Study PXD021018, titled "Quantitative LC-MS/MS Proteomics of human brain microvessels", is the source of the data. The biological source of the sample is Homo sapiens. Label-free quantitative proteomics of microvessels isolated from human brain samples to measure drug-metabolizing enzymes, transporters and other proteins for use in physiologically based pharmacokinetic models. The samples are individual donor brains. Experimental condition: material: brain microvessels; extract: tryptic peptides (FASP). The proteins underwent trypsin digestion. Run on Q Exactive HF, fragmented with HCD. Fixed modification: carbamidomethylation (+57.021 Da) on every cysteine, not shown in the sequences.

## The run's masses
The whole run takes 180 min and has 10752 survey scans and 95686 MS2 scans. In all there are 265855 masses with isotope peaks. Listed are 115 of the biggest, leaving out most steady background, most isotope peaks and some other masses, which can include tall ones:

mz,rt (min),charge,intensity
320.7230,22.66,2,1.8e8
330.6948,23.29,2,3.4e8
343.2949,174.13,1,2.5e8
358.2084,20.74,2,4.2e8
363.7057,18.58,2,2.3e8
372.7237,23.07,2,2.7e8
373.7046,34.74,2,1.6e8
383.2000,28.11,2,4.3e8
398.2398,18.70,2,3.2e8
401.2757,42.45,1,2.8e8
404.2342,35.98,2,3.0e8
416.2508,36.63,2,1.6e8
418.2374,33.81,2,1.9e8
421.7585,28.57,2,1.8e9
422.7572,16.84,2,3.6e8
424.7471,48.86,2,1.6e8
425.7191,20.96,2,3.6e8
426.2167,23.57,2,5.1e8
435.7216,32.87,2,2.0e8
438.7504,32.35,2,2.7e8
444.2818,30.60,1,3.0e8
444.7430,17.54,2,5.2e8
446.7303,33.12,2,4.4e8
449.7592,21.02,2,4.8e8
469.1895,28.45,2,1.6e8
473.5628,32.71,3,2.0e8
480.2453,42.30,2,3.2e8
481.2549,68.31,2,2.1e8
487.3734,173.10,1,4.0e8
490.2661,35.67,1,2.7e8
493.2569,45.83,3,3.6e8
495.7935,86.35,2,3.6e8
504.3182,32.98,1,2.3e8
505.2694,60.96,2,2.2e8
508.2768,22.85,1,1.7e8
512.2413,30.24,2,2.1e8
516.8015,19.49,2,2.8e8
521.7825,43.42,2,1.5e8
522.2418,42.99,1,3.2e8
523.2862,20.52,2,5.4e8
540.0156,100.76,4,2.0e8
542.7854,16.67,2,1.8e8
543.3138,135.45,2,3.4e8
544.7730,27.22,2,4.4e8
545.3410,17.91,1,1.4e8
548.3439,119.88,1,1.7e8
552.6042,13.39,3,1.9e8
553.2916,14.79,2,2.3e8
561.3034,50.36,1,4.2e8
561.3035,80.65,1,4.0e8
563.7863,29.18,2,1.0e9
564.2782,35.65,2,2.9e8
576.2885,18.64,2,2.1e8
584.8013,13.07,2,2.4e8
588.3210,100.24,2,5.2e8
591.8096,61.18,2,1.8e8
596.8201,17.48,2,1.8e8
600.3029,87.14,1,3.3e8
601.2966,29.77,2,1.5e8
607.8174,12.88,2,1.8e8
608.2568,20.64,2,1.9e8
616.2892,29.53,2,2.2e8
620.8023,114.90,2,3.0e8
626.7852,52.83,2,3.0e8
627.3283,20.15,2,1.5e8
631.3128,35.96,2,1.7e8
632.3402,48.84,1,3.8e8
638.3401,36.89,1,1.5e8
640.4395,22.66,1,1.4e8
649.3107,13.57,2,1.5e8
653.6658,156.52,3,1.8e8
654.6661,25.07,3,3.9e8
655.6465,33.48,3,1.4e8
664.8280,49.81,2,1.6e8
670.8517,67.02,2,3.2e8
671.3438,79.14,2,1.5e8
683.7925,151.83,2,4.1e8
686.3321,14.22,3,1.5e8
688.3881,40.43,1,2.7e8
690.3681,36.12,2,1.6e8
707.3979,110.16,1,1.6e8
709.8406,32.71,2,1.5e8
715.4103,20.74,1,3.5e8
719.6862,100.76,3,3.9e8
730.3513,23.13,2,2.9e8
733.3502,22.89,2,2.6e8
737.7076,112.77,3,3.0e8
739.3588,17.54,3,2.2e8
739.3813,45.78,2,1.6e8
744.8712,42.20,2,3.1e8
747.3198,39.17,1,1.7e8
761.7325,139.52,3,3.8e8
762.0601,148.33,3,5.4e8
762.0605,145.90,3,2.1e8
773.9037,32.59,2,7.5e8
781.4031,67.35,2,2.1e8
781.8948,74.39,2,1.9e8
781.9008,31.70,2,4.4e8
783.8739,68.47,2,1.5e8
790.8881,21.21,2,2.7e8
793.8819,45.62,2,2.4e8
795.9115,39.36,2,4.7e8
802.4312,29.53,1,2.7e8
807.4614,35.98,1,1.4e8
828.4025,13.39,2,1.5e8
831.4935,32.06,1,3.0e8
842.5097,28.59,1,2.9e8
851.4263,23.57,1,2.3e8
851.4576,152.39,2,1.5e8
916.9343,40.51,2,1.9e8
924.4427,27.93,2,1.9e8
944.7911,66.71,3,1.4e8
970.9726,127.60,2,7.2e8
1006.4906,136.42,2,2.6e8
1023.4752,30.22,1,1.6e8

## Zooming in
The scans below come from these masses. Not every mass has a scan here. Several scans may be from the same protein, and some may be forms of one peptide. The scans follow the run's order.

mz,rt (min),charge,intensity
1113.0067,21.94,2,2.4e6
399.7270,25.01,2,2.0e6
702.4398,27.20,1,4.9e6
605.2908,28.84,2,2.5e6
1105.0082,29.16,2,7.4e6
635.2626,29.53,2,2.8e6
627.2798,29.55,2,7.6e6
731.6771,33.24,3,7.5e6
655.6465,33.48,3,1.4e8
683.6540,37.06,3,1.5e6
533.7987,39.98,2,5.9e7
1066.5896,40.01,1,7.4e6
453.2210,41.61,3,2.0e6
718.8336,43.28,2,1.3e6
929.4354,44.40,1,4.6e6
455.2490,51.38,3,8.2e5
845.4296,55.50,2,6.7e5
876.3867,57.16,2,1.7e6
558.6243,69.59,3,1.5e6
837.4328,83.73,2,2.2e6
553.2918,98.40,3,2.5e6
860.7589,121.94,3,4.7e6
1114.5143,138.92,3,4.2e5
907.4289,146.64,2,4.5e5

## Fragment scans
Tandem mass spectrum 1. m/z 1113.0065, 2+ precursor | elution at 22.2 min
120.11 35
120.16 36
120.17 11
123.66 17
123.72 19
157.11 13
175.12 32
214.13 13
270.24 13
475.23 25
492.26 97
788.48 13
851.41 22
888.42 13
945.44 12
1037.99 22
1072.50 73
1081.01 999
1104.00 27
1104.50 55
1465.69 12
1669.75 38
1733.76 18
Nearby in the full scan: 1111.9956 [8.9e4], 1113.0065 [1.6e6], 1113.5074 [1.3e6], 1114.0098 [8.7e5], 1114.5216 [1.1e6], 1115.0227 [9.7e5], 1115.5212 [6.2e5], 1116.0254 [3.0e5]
First choice: RGPP(ox)GAP(ox)GEM(ox)GPQGPP(ox)GEP(ox)GFR - 0.25 or RGPP(ox)GAP(ox)GEMGP(ox)QGPP(ox)GEP(ox)GFR - 0.10 or another sequence or form - 0.65
Localization is not certain.
Fragment matches (first sequence):
157.11: y1-H2O
175.12: y1
214.13: b2
475.23: y4-NH3
492.26: y4
851.41: b9
888.42: y8
945.44: y9
1081.01: prec-CH4SO++
1104.00: prec-H2O++
1104.50: prec-NH3++
1669.75: b18-CH4SO
1733.76: b18

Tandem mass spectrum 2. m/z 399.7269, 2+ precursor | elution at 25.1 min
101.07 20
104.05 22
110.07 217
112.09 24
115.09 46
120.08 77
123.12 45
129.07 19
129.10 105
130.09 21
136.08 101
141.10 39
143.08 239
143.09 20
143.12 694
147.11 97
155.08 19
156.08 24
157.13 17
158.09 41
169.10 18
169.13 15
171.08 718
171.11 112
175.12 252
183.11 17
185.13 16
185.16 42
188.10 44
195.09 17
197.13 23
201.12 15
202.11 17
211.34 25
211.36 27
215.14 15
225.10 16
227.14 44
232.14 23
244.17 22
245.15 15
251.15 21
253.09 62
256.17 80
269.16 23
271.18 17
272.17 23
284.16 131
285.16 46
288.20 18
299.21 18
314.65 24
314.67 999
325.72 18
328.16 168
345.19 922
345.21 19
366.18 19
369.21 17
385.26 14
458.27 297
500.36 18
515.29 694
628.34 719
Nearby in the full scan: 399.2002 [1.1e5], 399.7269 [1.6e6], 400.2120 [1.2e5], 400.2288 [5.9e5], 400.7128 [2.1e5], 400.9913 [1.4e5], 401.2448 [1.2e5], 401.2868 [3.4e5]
First choice: GLP(ox)GLP(ox)GR - 0.30 or GLP(ox)GIP(ox)GR - 0.30 or GIP(ox)GLP(ox)GR - 0.30
I/L variants: identical fragment masses.
Fragment matches (first sequence):
112.09: imm(R-NH3)
143.08: int P(ox)G-CO
143.12: a2
158.09: y1-NH3
171.08: int P(ox)G
171.11: b2
175.12: y1
227.14: int LP(ox)
232.14: y2
256.17: a3
284.16: b3
314.67: y6++
328.16: y3-NH3
345.19: y3
458.27: y4
515.29: y5
628.34: y6

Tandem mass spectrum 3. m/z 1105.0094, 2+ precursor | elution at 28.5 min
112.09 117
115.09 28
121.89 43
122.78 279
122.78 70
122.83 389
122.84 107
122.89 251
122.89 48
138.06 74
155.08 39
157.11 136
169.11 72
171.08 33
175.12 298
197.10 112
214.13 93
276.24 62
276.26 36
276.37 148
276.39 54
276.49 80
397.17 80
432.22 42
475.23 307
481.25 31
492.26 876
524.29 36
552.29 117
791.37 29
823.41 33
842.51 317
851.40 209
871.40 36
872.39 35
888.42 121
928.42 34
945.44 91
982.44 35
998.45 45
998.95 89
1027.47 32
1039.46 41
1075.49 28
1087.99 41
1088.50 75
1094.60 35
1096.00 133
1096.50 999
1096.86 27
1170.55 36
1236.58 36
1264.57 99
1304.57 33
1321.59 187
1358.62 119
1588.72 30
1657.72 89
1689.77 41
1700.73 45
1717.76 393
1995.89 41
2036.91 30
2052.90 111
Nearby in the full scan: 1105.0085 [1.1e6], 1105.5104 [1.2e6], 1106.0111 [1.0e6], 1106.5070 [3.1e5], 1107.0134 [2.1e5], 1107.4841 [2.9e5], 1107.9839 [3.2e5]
First choice: RGPP(ox)GAP(ox)GEMGPQGPP(ox)GEP(ox)GFR - 0.70 or another sequence or form - 0.30
Fragment matches:
112.09: imm(R-NH3)
155.08: int GP
157.11: y1-H2O
171.08: int P(ox)G
175.12: y1
197.10: b2-NH3
214.13: b2
397.17: int PP(ox)GE
475.23: y4-NH3
481.25: b5
492.26: y4
524.29: a6
552.29: b6
791.37: y7
823.41: a9
851.40: b9
871.40: y8-NH3
888.42: y8
928.42: y9-NH3
945.44: y9
982.44: b10
998.45: y20++
998.95: y20++ iso1
1039.46: b11
1096.00: prec-H2O++
1096.50: prec-NH3++
1170.55: y11
1236.58: a13
1264.57: b13
1304.57: b14-NH3
1321.59: b14
1358.62: y13
1588.72: b17
1657.72: y16
1689.77: a18
1700.73: b18-NH3
1717.76: b18
1995.89: y20
2052.90: y21

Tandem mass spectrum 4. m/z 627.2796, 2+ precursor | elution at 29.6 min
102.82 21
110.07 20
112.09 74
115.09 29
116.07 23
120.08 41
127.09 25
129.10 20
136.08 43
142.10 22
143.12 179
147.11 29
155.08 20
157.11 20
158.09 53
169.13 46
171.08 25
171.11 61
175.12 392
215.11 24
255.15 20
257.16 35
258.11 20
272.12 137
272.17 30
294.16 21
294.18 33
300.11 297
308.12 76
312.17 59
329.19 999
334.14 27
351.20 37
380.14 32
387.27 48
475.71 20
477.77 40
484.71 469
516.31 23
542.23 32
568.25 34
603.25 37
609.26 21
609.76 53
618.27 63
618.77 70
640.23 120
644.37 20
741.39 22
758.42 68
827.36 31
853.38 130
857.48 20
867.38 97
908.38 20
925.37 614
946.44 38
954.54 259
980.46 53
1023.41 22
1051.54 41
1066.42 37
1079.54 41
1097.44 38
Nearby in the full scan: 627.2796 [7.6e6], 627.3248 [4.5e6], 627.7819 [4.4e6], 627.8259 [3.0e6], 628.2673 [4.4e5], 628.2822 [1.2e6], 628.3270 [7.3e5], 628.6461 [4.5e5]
First choice: not identified

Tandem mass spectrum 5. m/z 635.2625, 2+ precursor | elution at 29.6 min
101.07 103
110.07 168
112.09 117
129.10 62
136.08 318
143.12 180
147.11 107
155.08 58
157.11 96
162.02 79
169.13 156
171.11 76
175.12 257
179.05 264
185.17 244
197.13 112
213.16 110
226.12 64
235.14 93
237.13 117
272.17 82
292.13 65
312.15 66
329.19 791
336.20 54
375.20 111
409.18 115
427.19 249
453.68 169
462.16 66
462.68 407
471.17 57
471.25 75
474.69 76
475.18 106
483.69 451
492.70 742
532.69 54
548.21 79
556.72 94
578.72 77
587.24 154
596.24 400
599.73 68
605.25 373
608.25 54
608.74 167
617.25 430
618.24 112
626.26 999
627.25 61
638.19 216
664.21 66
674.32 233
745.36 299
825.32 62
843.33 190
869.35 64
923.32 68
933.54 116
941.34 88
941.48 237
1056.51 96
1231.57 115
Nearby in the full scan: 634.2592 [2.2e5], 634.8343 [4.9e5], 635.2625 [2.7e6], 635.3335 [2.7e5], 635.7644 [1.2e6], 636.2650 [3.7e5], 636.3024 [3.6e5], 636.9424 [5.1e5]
First choice: unknown

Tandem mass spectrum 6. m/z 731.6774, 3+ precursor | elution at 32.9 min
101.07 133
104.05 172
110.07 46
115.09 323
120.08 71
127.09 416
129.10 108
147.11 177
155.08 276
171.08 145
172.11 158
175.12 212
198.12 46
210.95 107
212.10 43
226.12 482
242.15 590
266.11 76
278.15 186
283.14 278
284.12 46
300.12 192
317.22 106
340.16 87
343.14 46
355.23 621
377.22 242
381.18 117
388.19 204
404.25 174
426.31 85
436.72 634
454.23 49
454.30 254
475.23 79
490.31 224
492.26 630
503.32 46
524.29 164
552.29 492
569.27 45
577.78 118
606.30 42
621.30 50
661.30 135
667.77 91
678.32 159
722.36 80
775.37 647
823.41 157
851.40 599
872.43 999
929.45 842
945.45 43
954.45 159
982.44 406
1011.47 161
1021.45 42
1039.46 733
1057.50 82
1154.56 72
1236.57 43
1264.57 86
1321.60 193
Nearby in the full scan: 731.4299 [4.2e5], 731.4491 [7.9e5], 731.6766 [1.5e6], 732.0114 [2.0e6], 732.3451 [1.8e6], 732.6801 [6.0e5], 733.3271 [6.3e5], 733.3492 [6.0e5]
First choice: RGPP(ox)GAP(ox)GEMGPQGPPGEP(ox)GFR - 0.70 or another sequence or form - 0.30
Fragment matches:
101.07: imm(Q)
104.05: imm(M)
120.08: imm(F)
127.09: int GP-CO
155.08: int GP
171.08: int P(ox)G
175.12: y1
198.12: int PQ-CO
226.12: int PQ
266.11: int PGE-H2O
283.14: int GPQ
284.12: int PGE
300.12: int P(ox)GE
340.16: int GPQG
381.18: int PPGE
388.19: y7++
436.72: y8++
475.23: y4-NH3
492.26: y4
524.29: a6
552.29: b6
569.27: y11-NH3++
577.78: y11++
606.30: y12++
621.30: y5
661.30: b14++
678.32: y6
722.36: b8
775.37: y7
823.41: a9
851.40: b9
872.43: y8
929.45: y9
954.45: a10
982.44: b10
1011.47: a11
1021.45: b11-H2O
1039.46: b11
1057.50: y10
1154.56: y11
1236.57: a13
1264.57: b13
1321.60: b14

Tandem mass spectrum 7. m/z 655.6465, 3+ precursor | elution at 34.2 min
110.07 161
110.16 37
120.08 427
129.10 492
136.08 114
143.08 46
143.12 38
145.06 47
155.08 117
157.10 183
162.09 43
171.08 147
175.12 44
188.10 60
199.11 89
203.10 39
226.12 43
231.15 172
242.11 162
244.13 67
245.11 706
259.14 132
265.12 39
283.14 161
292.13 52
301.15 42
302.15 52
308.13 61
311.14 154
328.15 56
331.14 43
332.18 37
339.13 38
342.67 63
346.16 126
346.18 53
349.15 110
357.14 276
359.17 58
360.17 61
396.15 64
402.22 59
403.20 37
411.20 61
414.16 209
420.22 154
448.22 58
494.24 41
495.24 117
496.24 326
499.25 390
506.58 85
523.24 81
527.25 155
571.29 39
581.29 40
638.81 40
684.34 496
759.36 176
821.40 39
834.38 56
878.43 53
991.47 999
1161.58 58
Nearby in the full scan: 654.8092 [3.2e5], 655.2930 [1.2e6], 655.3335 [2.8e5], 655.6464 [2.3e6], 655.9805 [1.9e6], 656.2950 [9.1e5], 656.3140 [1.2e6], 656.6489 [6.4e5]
First choice: GVSGFP(ox)GADGIP(ox)GHP(ox)GQGGPR - 0.70 or another sequence or form - 0.30
Fragment matches:
110.07: imm(H)
120.08: imm(F)
129.10: a2
143.08: int P(ox)G-CO
145.06: int SG
155.08: int GP
157.10: b2
171.08: int P(ox)G
175.12: y1
226.12: b3-H2O
242.11: int P(ox)GA
244.13: b3
283.14: b4-H2O
292.13: int SGF
301.15: b4
308.13: int P(ox)GH
342.67: y7++
357.14: int P(ox)GAD
411.20: y8++
414.16: int P(ox)GADG
420.22: a5
448.22: b5
496.24: y10++
527.25: int P(ox)GADGI
571.29: y6
581.29: y12++
638.81: y13++
684.34: y7
759.36: y16++
821.40: y8
878.43: y9
991.47: y10
1161.58: y12

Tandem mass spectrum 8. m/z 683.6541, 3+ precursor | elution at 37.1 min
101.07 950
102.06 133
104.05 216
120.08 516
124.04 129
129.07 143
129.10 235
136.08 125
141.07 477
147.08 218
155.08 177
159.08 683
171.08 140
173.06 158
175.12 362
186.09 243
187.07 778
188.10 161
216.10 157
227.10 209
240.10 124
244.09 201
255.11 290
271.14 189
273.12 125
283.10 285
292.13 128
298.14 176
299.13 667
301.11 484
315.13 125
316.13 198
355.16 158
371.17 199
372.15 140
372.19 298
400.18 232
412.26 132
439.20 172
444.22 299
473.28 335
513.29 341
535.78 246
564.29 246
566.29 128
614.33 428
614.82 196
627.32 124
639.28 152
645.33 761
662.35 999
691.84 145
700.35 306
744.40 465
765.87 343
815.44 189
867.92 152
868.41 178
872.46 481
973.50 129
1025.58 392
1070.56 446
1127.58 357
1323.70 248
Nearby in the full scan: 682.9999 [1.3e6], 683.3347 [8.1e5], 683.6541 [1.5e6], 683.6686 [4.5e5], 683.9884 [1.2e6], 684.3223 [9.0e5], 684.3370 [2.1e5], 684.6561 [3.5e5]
First choice: GEQGFMGNTGPTGAVGDRGP(ox)K - 0.70 or another sequence or form - 0.30
Fragment matches:
101.07: imm(Q)
102.06: imm(E)
104.05: imm(M)
120.08: imm(F)
129.10: y1-H2O
159.08: a2
187.07: b2
255.11: int GNT-H2O
273.12: int GNT
315.13: b3
372.15: b4
473.28: y4
535.78: y11++
564.29: y12++
614.82: y13++
627.32: y6-H2O
645.33: y6
691.84: y15-NH3++
700.35: y15++
744.40: y7
765.87: y16++
815.44: y8
867.92: y18++
868.41: y18++ iso1
872.46: y9
973.50: y10
1070.56: y11
1127.58: y12

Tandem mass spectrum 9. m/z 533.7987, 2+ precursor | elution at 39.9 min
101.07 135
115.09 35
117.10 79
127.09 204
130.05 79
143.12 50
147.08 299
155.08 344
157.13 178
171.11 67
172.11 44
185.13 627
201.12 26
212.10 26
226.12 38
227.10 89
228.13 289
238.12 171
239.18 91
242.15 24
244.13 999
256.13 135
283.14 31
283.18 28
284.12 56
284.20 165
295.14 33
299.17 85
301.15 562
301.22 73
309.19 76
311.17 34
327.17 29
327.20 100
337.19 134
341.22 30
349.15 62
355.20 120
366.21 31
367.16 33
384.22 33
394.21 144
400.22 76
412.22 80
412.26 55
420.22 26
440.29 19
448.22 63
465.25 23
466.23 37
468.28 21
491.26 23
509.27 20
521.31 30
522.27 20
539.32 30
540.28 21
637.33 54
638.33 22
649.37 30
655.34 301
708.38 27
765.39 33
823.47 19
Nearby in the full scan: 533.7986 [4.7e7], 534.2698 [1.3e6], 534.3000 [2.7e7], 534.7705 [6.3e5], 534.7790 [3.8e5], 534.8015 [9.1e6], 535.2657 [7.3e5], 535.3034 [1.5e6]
First choice: IAVQPGTVGPQ - 0.99
Fragment matches:
101.07: imm(Q)
127.09: int PG-CO
130.05: y1-NH3
143.12: int AV-CO
147.08: y1
155.08: int PG
157.13: a2
171.11: int AV
185.13: b2
201.12: int TV
226.12: y2-H2O
227.10: y2-NH3
228.13: int VQ
238.12: int PGT-H2O
244.13: y2
256.13: int PGT
283.14: y3-H2O
284.12: y3-NH3
284.20: b3
299.17: int AVQ
301.15: y3
355.20: int PGTV
400.22: y4
412.22: int PGTVG
412.26: b4
509.27: int PGTVGP
540.28: y6-H2O
637.33: y7-H2O
649.37: b7-H2O
655.34: y7
765.39: y8-H2O
823.47: b9

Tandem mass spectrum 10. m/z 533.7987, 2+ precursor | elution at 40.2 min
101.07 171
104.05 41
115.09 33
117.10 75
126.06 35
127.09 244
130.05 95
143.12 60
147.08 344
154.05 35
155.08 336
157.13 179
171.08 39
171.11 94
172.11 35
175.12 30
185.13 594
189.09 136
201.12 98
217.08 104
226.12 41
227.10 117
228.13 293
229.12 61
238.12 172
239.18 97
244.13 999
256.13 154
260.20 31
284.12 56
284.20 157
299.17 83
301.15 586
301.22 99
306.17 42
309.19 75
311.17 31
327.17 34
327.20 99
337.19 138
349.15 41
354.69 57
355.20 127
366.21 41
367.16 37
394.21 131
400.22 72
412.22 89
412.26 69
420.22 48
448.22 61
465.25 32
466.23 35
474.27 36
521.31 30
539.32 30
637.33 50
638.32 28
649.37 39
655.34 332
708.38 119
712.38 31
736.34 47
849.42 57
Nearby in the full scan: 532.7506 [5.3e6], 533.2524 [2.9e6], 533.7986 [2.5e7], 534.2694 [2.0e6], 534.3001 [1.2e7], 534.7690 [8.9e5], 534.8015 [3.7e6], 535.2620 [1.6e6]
The same precursor as scan 9 and at about the same time. Recurring here: scan 9's b2, b3, b4, y1, y2, y3, y4 and y7.
First choice: IAVQPGTVGPQ - 0.99
Fragment matches:
101.07: imm(Q)
127.09: int PG-CO
130.05: y1-NH3
143.12: int AV-CO
147.08: y1
155.08: int PG
157.13: a2
171.11: int AV
185.13: b2
201.12: int TV
226.12: y2-H2O
227.10: y2-NH3
228.13: int VQ
238.12: int PGT-H2O
244.13: y2
256.13: int PGT
284.12: y3-NH3
284.20: b3
299.17: int AVQ
301.15: y3
355.20: int PGTV
400.22: y4
412.22: int PGTVG
412.26: b4
637.33: y7-H2O
649.37: b7-H2O
655.34: y7

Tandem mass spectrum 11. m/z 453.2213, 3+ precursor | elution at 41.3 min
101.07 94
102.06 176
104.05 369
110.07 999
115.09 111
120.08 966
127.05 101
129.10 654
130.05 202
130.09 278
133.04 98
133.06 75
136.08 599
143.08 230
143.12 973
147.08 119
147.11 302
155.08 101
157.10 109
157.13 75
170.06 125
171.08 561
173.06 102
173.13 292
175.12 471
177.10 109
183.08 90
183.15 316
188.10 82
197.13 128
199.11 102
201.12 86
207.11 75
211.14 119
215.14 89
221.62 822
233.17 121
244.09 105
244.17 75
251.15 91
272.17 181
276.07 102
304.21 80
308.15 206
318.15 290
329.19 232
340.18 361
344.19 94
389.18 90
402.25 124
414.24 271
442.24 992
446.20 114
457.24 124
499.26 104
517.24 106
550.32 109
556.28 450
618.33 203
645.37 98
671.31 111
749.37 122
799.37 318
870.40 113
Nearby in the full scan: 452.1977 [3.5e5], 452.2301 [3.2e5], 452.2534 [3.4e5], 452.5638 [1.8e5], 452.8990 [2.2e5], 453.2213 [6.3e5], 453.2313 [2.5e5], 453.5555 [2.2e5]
First choice: GIP(ox)GFAGADGGP(ox)GPR - 0.65 or another sequence or form - 0.35
Fragment matches:
120.08: imm(F)
143.12: a2
175.12: y1
221.62: y4++
244.09: int GAD
272.17: y2
318.15: int P(ox)GF
329.19: y3
389.18: int P(ox)GFA
442.24: y4
446.20: int P(ox)GFAG
499.26: y5
517.24: int P(ox)GFAGA
556.28: y6
671.31: y7
799.37: y9
870.40: y10

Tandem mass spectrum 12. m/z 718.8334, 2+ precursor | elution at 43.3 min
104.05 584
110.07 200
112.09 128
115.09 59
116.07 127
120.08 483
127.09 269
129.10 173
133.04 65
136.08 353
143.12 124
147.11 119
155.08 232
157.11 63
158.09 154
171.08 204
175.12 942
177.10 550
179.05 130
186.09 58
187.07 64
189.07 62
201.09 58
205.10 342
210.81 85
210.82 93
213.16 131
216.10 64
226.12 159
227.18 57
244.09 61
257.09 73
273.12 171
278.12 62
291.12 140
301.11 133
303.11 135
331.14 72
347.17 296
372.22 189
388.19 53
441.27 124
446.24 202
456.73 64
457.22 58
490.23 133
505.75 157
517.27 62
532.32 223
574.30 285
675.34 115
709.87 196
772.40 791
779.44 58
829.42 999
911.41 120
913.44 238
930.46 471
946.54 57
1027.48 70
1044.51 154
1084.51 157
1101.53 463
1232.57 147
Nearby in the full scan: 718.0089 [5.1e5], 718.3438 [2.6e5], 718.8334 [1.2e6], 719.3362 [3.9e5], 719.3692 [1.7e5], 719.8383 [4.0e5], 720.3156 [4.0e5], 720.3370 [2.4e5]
First choice: GFMGNTGPTGAVGDR - 0.99
Fragment matches:
104.05: imm(M)
112.09: imm(R-NH3)
120.08: imm(F)
127.09: int GP-CO
155.08: int GP
157.11: y1-H2O
158.09: y1-NH3
175.12: y1
177.10: a2
189.07: int MG
205.10: b2
216.10: int NT
273.12: y2-NH3
303.11: int MGN
347.17: y3
446.24: y4
456.73: y10-H2O++
457.22: y10-NH3++
517.27: y5
574.30: y6
675.34: y7
772.40: y8
829.42: y9
913.44: y10-NH3
930.46: y10
1027.48: y11-NH3
1044.51: y11
1084.51: y12-NH3
1101.53: y12
1232.57: y13

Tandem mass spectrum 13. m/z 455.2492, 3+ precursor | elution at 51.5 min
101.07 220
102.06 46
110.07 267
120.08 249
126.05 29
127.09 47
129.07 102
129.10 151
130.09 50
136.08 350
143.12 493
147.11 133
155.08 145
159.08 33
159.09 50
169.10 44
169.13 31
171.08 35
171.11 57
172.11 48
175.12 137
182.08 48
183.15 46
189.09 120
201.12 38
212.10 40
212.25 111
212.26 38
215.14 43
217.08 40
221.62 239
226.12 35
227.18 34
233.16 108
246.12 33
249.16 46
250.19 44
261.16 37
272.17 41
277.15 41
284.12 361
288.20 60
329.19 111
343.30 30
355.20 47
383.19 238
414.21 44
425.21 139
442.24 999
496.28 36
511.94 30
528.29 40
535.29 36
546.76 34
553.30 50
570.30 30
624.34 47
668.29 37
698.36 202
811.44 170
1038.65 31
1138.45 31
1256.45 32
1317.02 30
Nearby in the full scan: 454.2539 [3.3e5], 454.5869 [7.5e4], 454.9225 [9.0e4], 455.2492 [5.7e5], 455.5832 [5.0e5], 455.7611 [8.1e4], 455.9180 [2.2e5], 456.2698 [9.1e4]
First choice: GLPGEVLGAQP(ox)GPR - 0.90
Fragment matches:
101.07: imm(Q)
102.06: imm(E)
143.12: a2
171.11: b2
175.12: y1
221.62: y4++
272.17: y2
284.12: int PGE
329.19: y3
383.19: int PGEV
425.21: y4-NH3
442.24: y4
496.28: int PGEVL
535.29: b6-H2O
553.30: b6
570.30: y5
698.36: y7
811.44: y8

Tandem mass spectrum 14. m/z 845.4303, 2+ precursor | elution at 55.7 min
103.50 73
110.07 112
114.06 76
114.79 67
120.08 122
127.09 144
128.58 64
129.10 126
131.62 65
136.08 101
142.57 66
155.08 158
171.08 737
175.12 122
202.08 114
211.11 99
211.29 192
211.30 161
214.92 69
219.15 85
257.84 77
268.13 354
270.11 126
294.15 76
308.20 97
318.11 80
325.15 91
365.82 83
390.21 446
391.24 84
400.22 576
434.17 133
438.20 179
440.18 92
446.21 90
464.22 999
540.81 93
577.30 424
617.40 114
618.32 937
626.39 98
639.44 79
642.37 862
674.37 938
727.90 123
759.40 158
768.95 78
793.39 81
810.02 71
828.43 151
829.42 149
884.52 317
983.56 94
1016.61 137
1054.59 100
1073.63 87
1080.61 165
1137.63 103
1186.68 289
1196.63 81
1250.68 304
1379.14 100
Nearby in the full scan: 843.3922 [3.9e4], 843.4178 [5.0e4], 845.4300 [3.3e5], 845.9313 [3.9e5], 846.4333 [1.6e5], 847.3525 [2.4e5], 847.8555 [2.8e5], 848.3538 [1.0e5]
First choice: GDP(ox)GPP(ox)GPPPVILP(ox)GM(ox)K - 0.75 or another sequence or form - 0.25
Fragment matches:
129.10: y1-H2O
268.13: int P(ox)GP
294.15: y2
318.11: int P(ox)GM(ox)
325.15: int GPP(ox)G
391.24: int PPPV
400.22: y4-CH4SO
438.20: int P(ox)GPP(ox)G
440.18: b5
446.21: y4-H2O
464.22: y4
540.81: y10++
577.30: y5
617.40: int PPPVIL
626.39: y6-CH4SO
642.37: y13-CH4SO++
674.37: y13++
759.40: y15++
983.56: y9
1016.61: y10-CH4SO
1080.61: y10
1137.63: y11
1186.68: y12-CH4SO
1250.68: y12

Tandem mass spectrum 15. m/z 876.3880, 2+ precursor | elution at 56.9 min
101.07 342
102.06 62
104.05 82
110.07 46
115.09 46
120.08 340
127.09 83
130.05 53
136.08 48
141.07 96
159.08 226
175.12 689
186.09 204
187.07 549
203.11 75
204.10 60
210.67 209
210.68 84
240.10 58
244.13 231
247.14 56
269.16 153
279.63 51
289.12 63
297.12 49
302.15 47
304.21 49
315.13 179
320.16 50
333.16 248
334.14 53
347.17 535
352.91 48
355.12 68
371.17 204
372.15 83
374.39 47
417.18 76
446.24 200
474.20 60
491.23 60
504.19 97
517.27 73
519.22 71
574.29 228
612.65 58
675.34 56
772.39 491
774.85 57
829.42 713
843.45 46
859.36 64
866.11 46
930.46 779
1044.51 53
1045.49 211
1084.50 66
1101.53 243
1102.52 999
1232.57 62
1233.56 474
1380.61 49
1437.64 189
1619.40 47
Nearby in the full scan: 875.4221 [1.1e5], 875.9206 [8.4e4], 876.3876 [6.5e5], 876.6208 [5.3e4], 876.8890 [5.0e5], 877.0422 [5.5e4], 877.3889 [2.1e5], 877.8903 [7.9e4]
Compared with scan 12, this peptide measures about 315.11 Da heavier. Shared peaks include scan 12's y3, y4, y5, y6, y7, y8, y9 and y10.
First choice: GEQGFMGN(deam)TGPTGAVGDR - 0.99
Fragment matches:
101.07: imm(Q)
102.06: imm(E)
104.05: imm(M)
120.08: imm(F)
159.08: a2
175.12: y1
186.09: int QG
187.07: b2
297.12: b3-H2O
315.13: b3
333.16: int QGF
347.17: y3
355.12: b4-NH3
372.15: b4
446.24: y4
491.23: a5
517.27: y5
519.22: b5
574.29: y6
675.34: y7
772.39: y8
829.42: y9
930.46: y10
1045.49: y11
1084.50: y12-H2O
1102.52: y12
1233.56: y13
1380.61: y14
1437.64: y15

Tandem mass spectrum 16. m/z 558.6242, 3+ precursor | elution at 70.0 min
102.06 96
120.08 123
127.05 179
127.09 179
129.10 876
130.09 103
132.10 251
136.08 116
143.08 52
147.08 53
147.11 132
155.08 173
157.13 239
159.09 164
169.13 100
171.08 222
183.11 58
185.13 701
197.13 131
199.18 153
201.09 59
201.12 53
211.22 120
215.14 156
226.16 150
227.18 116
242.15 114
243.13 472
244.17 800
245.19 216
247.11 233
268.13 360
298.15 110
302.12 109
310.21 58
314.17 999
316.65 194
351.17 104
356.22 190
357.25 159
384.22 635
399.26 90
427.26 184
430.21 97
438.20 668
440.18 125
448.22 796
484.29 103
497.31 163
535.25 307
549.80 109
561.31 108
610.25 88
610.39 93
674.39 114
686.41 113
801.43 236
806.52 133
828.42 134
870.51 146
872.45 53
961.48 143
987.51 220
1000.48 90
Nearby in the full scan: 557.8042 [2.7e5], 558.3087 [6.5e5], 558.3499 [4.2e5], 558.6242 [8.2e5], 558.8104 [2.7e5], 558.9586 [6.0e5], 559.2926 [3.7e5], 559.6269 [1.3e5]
First choice: GDP(ox)GPP(ox)GPPPVILPGM(ox)K - 0.20 or GDP(ox)GPP(ox)GPPPVILP(ox)GMK - 0.15 or another sequence or form - 0.65
Localization is not certain.
Fragment matches (first sequence):
129.10: y1-H2O
130.09: y1-NH3
147.11: y1
351.17: y3
384.22: y4-CH4SO
430.21: y4-H2O
440.18: b5
448.22: y4
484.29: y9++
497.31: y5-CH4SO
561.31: y5
610.25: b7
610.39: y6-CH4SO
674.39: y6
806.52: y8-CH4SO
870.51: y8
1000.48: b11

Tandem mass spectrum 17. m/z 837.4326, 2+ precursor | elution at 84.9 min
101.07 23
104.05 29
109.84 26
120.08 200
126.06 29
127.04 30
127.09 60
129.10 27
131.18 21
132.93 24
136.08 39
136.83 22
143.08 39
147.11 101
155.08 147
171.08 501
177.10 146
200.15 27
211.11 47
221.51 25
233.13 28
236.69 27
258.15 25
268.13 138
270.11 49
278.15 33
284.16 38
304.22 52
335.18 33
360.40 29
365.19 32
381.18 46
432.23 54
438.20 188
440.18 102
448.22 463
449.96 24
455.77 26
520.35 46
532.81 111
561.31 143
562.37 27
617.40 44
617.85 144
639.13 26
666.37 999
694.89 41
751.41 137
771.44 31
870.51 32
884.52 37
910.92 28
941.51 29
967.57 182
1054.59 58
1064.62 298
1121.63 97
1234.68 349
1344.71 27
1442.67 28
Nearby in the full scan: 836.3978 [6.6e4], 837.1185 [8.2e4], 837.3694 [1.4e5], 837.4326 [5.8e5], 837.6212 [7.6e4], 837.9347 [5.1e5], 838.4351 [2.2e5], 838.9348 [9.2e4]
First choice: GDP(ox)GPP(ox)GPPPVILP(ox)GMK - 0.75 or another sequence or form - 0.25
Fragment matches:
104.05: imm(M)
127.09: int GP-CO
129.10: y1-H2O
143.08: int P(ox)G-CO
147.11: y1
155.08: int GP
171.08: int P(ox)G
211.11: int PP(ox)
268.13: int P(ox)GP
278.15: y2
284.16: int LP(ox)G
335.18: y3
365.19: int PP(ox)GP
381.18: int P(ox)GPP(ox)
438.20: int P(ox)GPP(ox)G
440.18: b5
448.22: y4
520.35: int PPVIL
532.81: y10++
561.31: y5
617.40: int PPPVIL
617.85: y12++
666.37: y13++
694.89: y14++
751.41: y15++
870.51: y8
967.57: y9
1064.62: y10
1121.63: y11
1234.68: y12

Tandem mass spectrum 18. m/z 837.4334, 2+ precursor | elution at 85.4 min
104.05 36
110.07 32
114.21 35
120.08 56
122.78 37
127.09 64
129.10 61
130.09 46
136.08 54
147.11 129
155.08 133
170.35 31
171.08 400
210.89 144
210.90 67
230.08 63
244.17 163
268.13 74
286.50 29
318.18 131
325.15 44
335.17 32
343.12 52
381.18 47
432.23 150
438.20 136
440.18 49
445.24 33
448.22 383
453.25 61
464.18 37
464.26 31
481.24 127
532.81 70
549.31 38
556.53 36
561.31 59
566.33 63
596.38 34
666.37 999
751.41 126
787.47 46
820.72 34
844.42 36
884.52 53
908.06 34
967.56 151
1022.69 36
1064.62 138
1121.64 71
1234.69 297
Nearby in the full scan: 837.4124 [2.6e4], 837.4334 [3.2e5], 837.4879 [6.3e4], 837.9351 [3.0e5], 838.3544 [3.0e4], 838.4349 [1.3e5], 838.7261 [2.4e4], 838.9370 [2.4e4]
First choice: GDP(ox)GPP(ox)GPPPVILP(ox)GMK - 0.70 or another sequence or form - 0.30
Fragment matches:
104.05: imm(M)
127.09: int GP-CO
129.10: y1-H2O
130.09: y1-NH3
147.11: y1
155.08: int GP
171.08: int P(ox)G
268.13: int P(ox)GP
325.15: int GPP(ox)G
335.17: y3
343.12: b4
381.18: int P(ox)GPP(ox)
438.20: int P(ox)GPP(ox)G
440.18: b5
448.22: y4
532.81: y10++
561.31: y5
666.37: y13++
751.41: y15++
967.56: y9
1064.62: y10
1121.64: y11
1234.69: y12

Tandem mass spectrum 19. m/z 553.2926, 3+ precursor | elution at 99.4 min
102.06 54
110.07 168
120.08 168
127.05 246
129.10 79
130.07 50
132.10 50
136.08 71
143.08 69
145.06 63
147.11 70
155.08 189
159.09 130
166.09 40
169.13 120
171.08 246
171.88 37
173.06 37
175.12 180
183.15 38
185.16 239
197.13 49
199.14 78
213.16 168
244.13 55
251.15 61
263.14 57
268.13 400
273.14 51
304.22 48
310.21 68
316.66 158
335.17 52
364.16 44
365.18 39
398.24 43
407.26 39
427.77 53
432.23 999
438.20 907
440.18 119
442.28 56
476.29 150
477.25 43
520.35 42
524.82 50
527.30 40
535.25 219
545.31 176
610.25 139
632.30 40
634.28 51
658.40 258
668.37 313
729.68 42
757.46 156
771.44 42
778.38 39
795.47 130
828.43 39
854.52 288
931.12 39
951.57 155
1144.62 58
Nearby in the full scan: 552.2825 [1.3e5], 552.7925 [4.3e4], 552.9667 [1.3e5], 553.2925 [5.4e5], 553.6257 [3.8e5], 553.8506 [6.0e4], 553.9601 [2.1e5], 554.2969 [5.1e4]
First choice: GDP(ox)GPP(ox)GPPPVILPGMK - 0.65 or another sequence or form - 0.35
Fragment matches:
129.10: y1-H2O
145.06: a2
147.11: y1
173.06: b2
268.13: int P(ox)GP
310.21: int PVI
335.17: y3
365.18: int PP(ox)GP
407.26: int PPVI
427.77: y8++
432.23: y4
438.20: int P(ox)GPP(ox)G
440.18: b5
476.29: y9++
520.35: int PPVIL
524.82: y10++
535.25: int P(ox)GPP(ox)GP
545.31: y5
610.25: b7
658.40: y6
757.46: y7
854.52: y8
951.57: y9

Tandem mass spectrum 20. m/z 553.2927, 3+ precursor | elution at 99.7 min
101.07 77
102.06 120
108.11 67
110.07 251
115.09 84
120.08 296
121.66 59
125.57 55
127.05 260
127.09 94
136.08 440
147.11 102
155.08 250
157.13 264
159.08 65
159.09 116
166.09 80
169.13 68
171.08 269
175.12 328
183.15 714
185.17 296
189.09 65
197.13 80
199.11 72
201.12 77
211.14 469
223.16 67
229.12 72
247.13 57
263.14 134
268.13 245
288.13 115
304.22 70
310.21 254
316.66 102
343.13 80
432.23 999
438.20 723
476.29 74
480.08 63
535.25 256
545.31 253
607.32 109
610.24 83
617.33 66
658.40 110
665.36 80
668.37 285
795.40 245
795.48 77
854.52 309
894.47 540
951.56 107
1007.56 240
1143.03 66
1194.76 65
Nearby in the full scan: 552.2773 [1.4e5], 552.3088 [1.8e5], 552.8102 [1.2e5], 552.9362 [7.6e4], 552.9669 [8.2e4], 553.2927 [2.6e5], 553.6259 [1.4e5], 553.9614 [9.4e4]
First choice: GDP(ox)GPP(ox)GPPPVILPGMK - 0.70 or another sequence or form - 0.30
Fragment matches:
147.11: y1
343.13: b4
432.23: y4
476.29: y9++
545.31: y5
610.24: b7
658.40: y6
854.52: y8
951.56: y9

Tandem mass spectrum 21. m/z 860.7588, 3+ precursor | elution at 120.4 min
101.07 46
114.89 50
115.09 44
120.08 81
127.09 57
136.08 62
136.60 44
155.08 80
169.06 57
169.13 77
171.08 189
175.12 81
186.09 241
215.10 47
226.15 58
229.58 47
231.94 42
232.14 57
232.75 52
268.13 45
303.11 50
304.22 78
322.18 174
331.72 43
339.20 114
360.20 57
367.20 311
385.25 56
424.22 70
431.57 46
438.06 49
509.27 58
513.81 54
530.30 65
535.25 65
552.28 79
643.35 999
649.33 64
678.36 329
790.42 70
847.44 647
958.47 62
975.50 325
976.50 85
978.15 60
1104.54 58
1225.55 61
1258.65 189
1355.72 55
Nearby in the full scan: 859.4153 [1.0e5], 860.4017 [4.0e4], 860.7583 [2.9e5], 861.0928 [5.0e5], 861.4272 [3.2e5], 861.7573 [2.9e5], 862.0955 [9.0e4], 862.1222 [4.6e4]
First choice: GQP(ox)GPVGPQGYNGPP(ox)GLQGFP(ox)GLQGR - 0.35 or another sequence or form - 0.65
Fragment matches:
101.07: imm(Q)
120.08: imm(F)
127.09: int GP-CO
136.08: imm(Y)
155.08: int GP
169.06: b2-NH3
171.08: int P(ox)G
175.12: y1
186.09: b2
232.14: y2
268.13: int P(ox)GP
322.18: y6++
360.20: y3
367.20: int P(ox)GPV
424.22: int P(ox)GPVG
509.27: int PP(ox)GLQ
530.30: y5
535.25: b6-NH3
552.28: b6
643.35: y6
678.36: y13++
790.42: y7
847.44: y8
958.47: y9-NH3
975.50: y9
1104.54: y22-NH3++
1225.55: b13
1258.65: y12

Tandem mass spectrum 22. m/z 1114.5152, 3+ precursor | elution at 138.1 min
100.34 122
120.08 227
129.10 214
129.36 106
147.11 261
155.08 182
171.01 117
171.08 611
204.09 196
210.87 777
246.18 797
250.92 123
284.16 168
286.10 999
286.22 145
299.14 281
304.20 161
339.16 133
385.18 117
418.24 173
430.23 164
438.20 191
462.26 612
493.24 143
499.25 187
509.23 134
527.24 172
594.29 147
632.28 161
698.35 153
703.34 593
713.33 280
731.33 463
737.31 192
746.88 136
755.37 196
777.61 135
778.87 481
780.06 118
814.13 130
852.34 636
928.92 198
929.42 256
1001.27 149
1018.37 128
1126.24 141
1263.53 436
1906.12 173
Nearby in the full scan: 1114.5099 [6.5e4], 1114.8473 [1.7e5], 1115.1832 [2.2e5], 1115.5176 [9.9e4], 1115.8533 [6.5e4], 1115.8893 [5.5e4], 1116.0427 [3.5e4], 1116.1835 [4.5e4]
First choice: GFP(ox)GDAGLP(ox)GPP(ox)GFLGPP(ox)GPAGTP(ox)GQIDCDTDVK - 0.30 or another sequence or form - 0.70
Fragment matches:
120.08: imm(F)
129.10: y1-H2O
147.11: y1
246.18: y2
284.16: int GLP(ox)
286.10: int P(ox)GD
299.14: int P(ox)GQ
339.16: int P(ox)GPA
438.20: int P(ox)GPP(ox)G
462.26: y4
493.24: int PP(ox)GPAG
527.24: int P(ox)GQID
632.28: y11++
703.34: a8
713.33: b8-H2O
731.33: b8
737.31: y6
852.34: y7
928.92: y18++
929.42: y18++ iso1

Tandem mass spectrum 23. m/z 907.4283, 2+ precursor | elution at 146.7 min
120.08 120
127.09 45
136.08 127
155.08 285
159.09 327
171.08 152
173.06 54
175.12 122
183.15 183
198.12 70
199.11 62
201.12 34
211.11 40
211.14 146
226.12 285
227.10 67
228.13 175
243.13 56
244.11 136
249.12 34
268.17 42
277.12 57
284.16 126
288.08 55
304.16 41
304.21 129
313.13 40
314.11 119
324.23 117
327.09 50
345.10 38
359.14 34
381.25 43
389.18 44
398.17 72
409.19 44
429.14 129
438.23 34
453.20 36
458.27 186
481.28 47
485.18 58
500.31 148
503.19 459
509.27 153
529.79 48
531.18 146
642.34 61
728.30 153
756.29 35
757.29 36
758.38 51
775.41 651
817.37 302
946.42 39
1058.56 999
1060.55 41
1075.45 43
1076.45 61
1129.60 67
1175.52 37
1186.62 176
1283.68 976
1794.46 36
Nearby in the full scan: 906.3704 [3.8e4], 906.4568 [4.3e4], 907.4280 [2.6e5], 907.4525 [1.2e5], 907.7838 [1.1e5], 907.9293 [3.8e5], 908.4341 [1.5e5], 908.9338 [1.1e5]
First choice: GDDGWPGAP(ox)GLP(ox)GFP(ox)GLR - 0.70 or another sequence or form - 0.30
Fragment matches:
120.08: imm(F)
127.09: int PG-CO
155.08: int PG
159.09: imm(W)
171.08: int P(ox)G
173.06: b2
175.12: y1
226.12: int PGA
244.11: int GW
284.16: int P(ox)GL
288.08: b3
327.09: b4-H2O
345.10: b4
359.14: int DGW
458.27: y4
503.19: a5
509.27: int PGAP(ox)GL
529.79: y10++
531.18: b5
642.34: y13++
728.30: a8
756.29: b8
758.38: y7-NH3
775.41: y7
1058.56: y10
1129.60: y11
1186.62: y12
1283.68: y13

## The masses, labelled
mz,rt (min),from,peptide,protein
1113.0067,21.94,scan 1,RGPP(ox)GAP(ox)GEM(ox)GPQGPP(ox)GEP(ox)GFR (only a guess),"COL4A2, if the peptide is right"
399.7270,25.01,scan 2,GLP(ox)GLP(ox)GR (I or L uncertain),COL4A2 (or a close relative)
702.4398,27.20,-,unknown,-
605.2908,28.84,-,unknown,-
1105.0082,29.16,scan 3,RGPP(ox)GAP(ox)GEMGPQGPP(ox)GEP(ox)GFR (uncertain),"COL4A2, if the peptide is right"
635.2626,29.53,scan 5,unknown,-
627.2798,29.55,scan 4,unknown,-
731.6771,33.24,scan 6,RGPP(ox)GAP(ox)GEMGPQGPPGEP(ox)GFR (uncertain),"COL4A2, if the peptide is right"
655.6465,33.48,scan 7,GVSGFP(ox)GADGIP(ox)GHP(ox)GQGGPR (uncertain),"COL4A2, if the peptide is right"
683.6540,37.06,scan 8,GEQGFMGNTGPTGAVGDRGP(ox)K (uncertain),"COL4A2, if the peptide is right"
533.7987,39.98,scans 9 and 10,IAVQPGTVGPQ,COL4A2
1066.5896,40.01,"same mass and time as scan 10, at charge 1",IAVQPGTVGPQ,COL4A2
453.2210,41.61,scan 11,GIP(ox)GFAGADGGP(ox)GPR (uncertain),"COL4A2, if the peptide is right"
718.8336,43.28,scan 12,GFMGNTGPTGAVGDR,COL4A2
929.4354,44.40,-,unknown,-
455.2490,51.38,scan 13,GLPGEVLGAQP(ox)GPR,COL4A2
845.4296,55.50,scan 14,GDP(ox)GPP(ox)GPPPVILP(ox)GM(ox)K (uncertain),"COL4A2, if the peptide is right"
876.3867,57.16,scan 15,GEQGFMGN(deam)TGPTGAVGDR,COL4A2
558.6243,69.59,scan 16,GDP(ox)GPP(ox)GPPPVILPGM(ox)K (only a guess),"COL4A2, if the peptide is right"
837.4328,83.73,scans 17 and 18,GDP(ox)GPP(ox)GPPPVILP(ox)GMK (uncertain),"COL4A2, if the peptide is right"
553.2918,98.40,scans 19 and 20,GDP(ox)GPP(ox)GPPPVILPGMK (uncertain),"COL4A2, if the peptide is right"
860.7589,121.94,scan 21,GQP(ox)GPVGPQGYNGPP(ox)GLQGFP(ox)GLQGR (only a guess),"COL4A2, if the peptide is right"
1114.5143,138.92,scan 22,GFP(ox)GDAGLP(ox)GPP(ox)GFLGPP(ox)GPAGTP(ox)GQIDCDTDVK (only a guess),"COL4A2, if the peptide is right"
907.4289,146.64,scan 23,GDDGWPGAP(ox)GLP(ox)GFP(ox)GLR (uncertain),"COL4A2, if the peptide is right"

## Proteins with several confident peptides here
- Scans 2, 9, 10, 12, 13 and 15: 5 peptides of Collagen alpha-2(IV) chain (COL4A2, P08572). These scans cover residues 771-784, 854-861, 1350-1367 and 1397-1407 of its 1712 residues. 1 of the peptides could also come from a close relative. Scans 1, 3, 6, 7, 8, 11, 14, 16, 17, 18, 19, 20, 21, 22 and 23 may belong here too.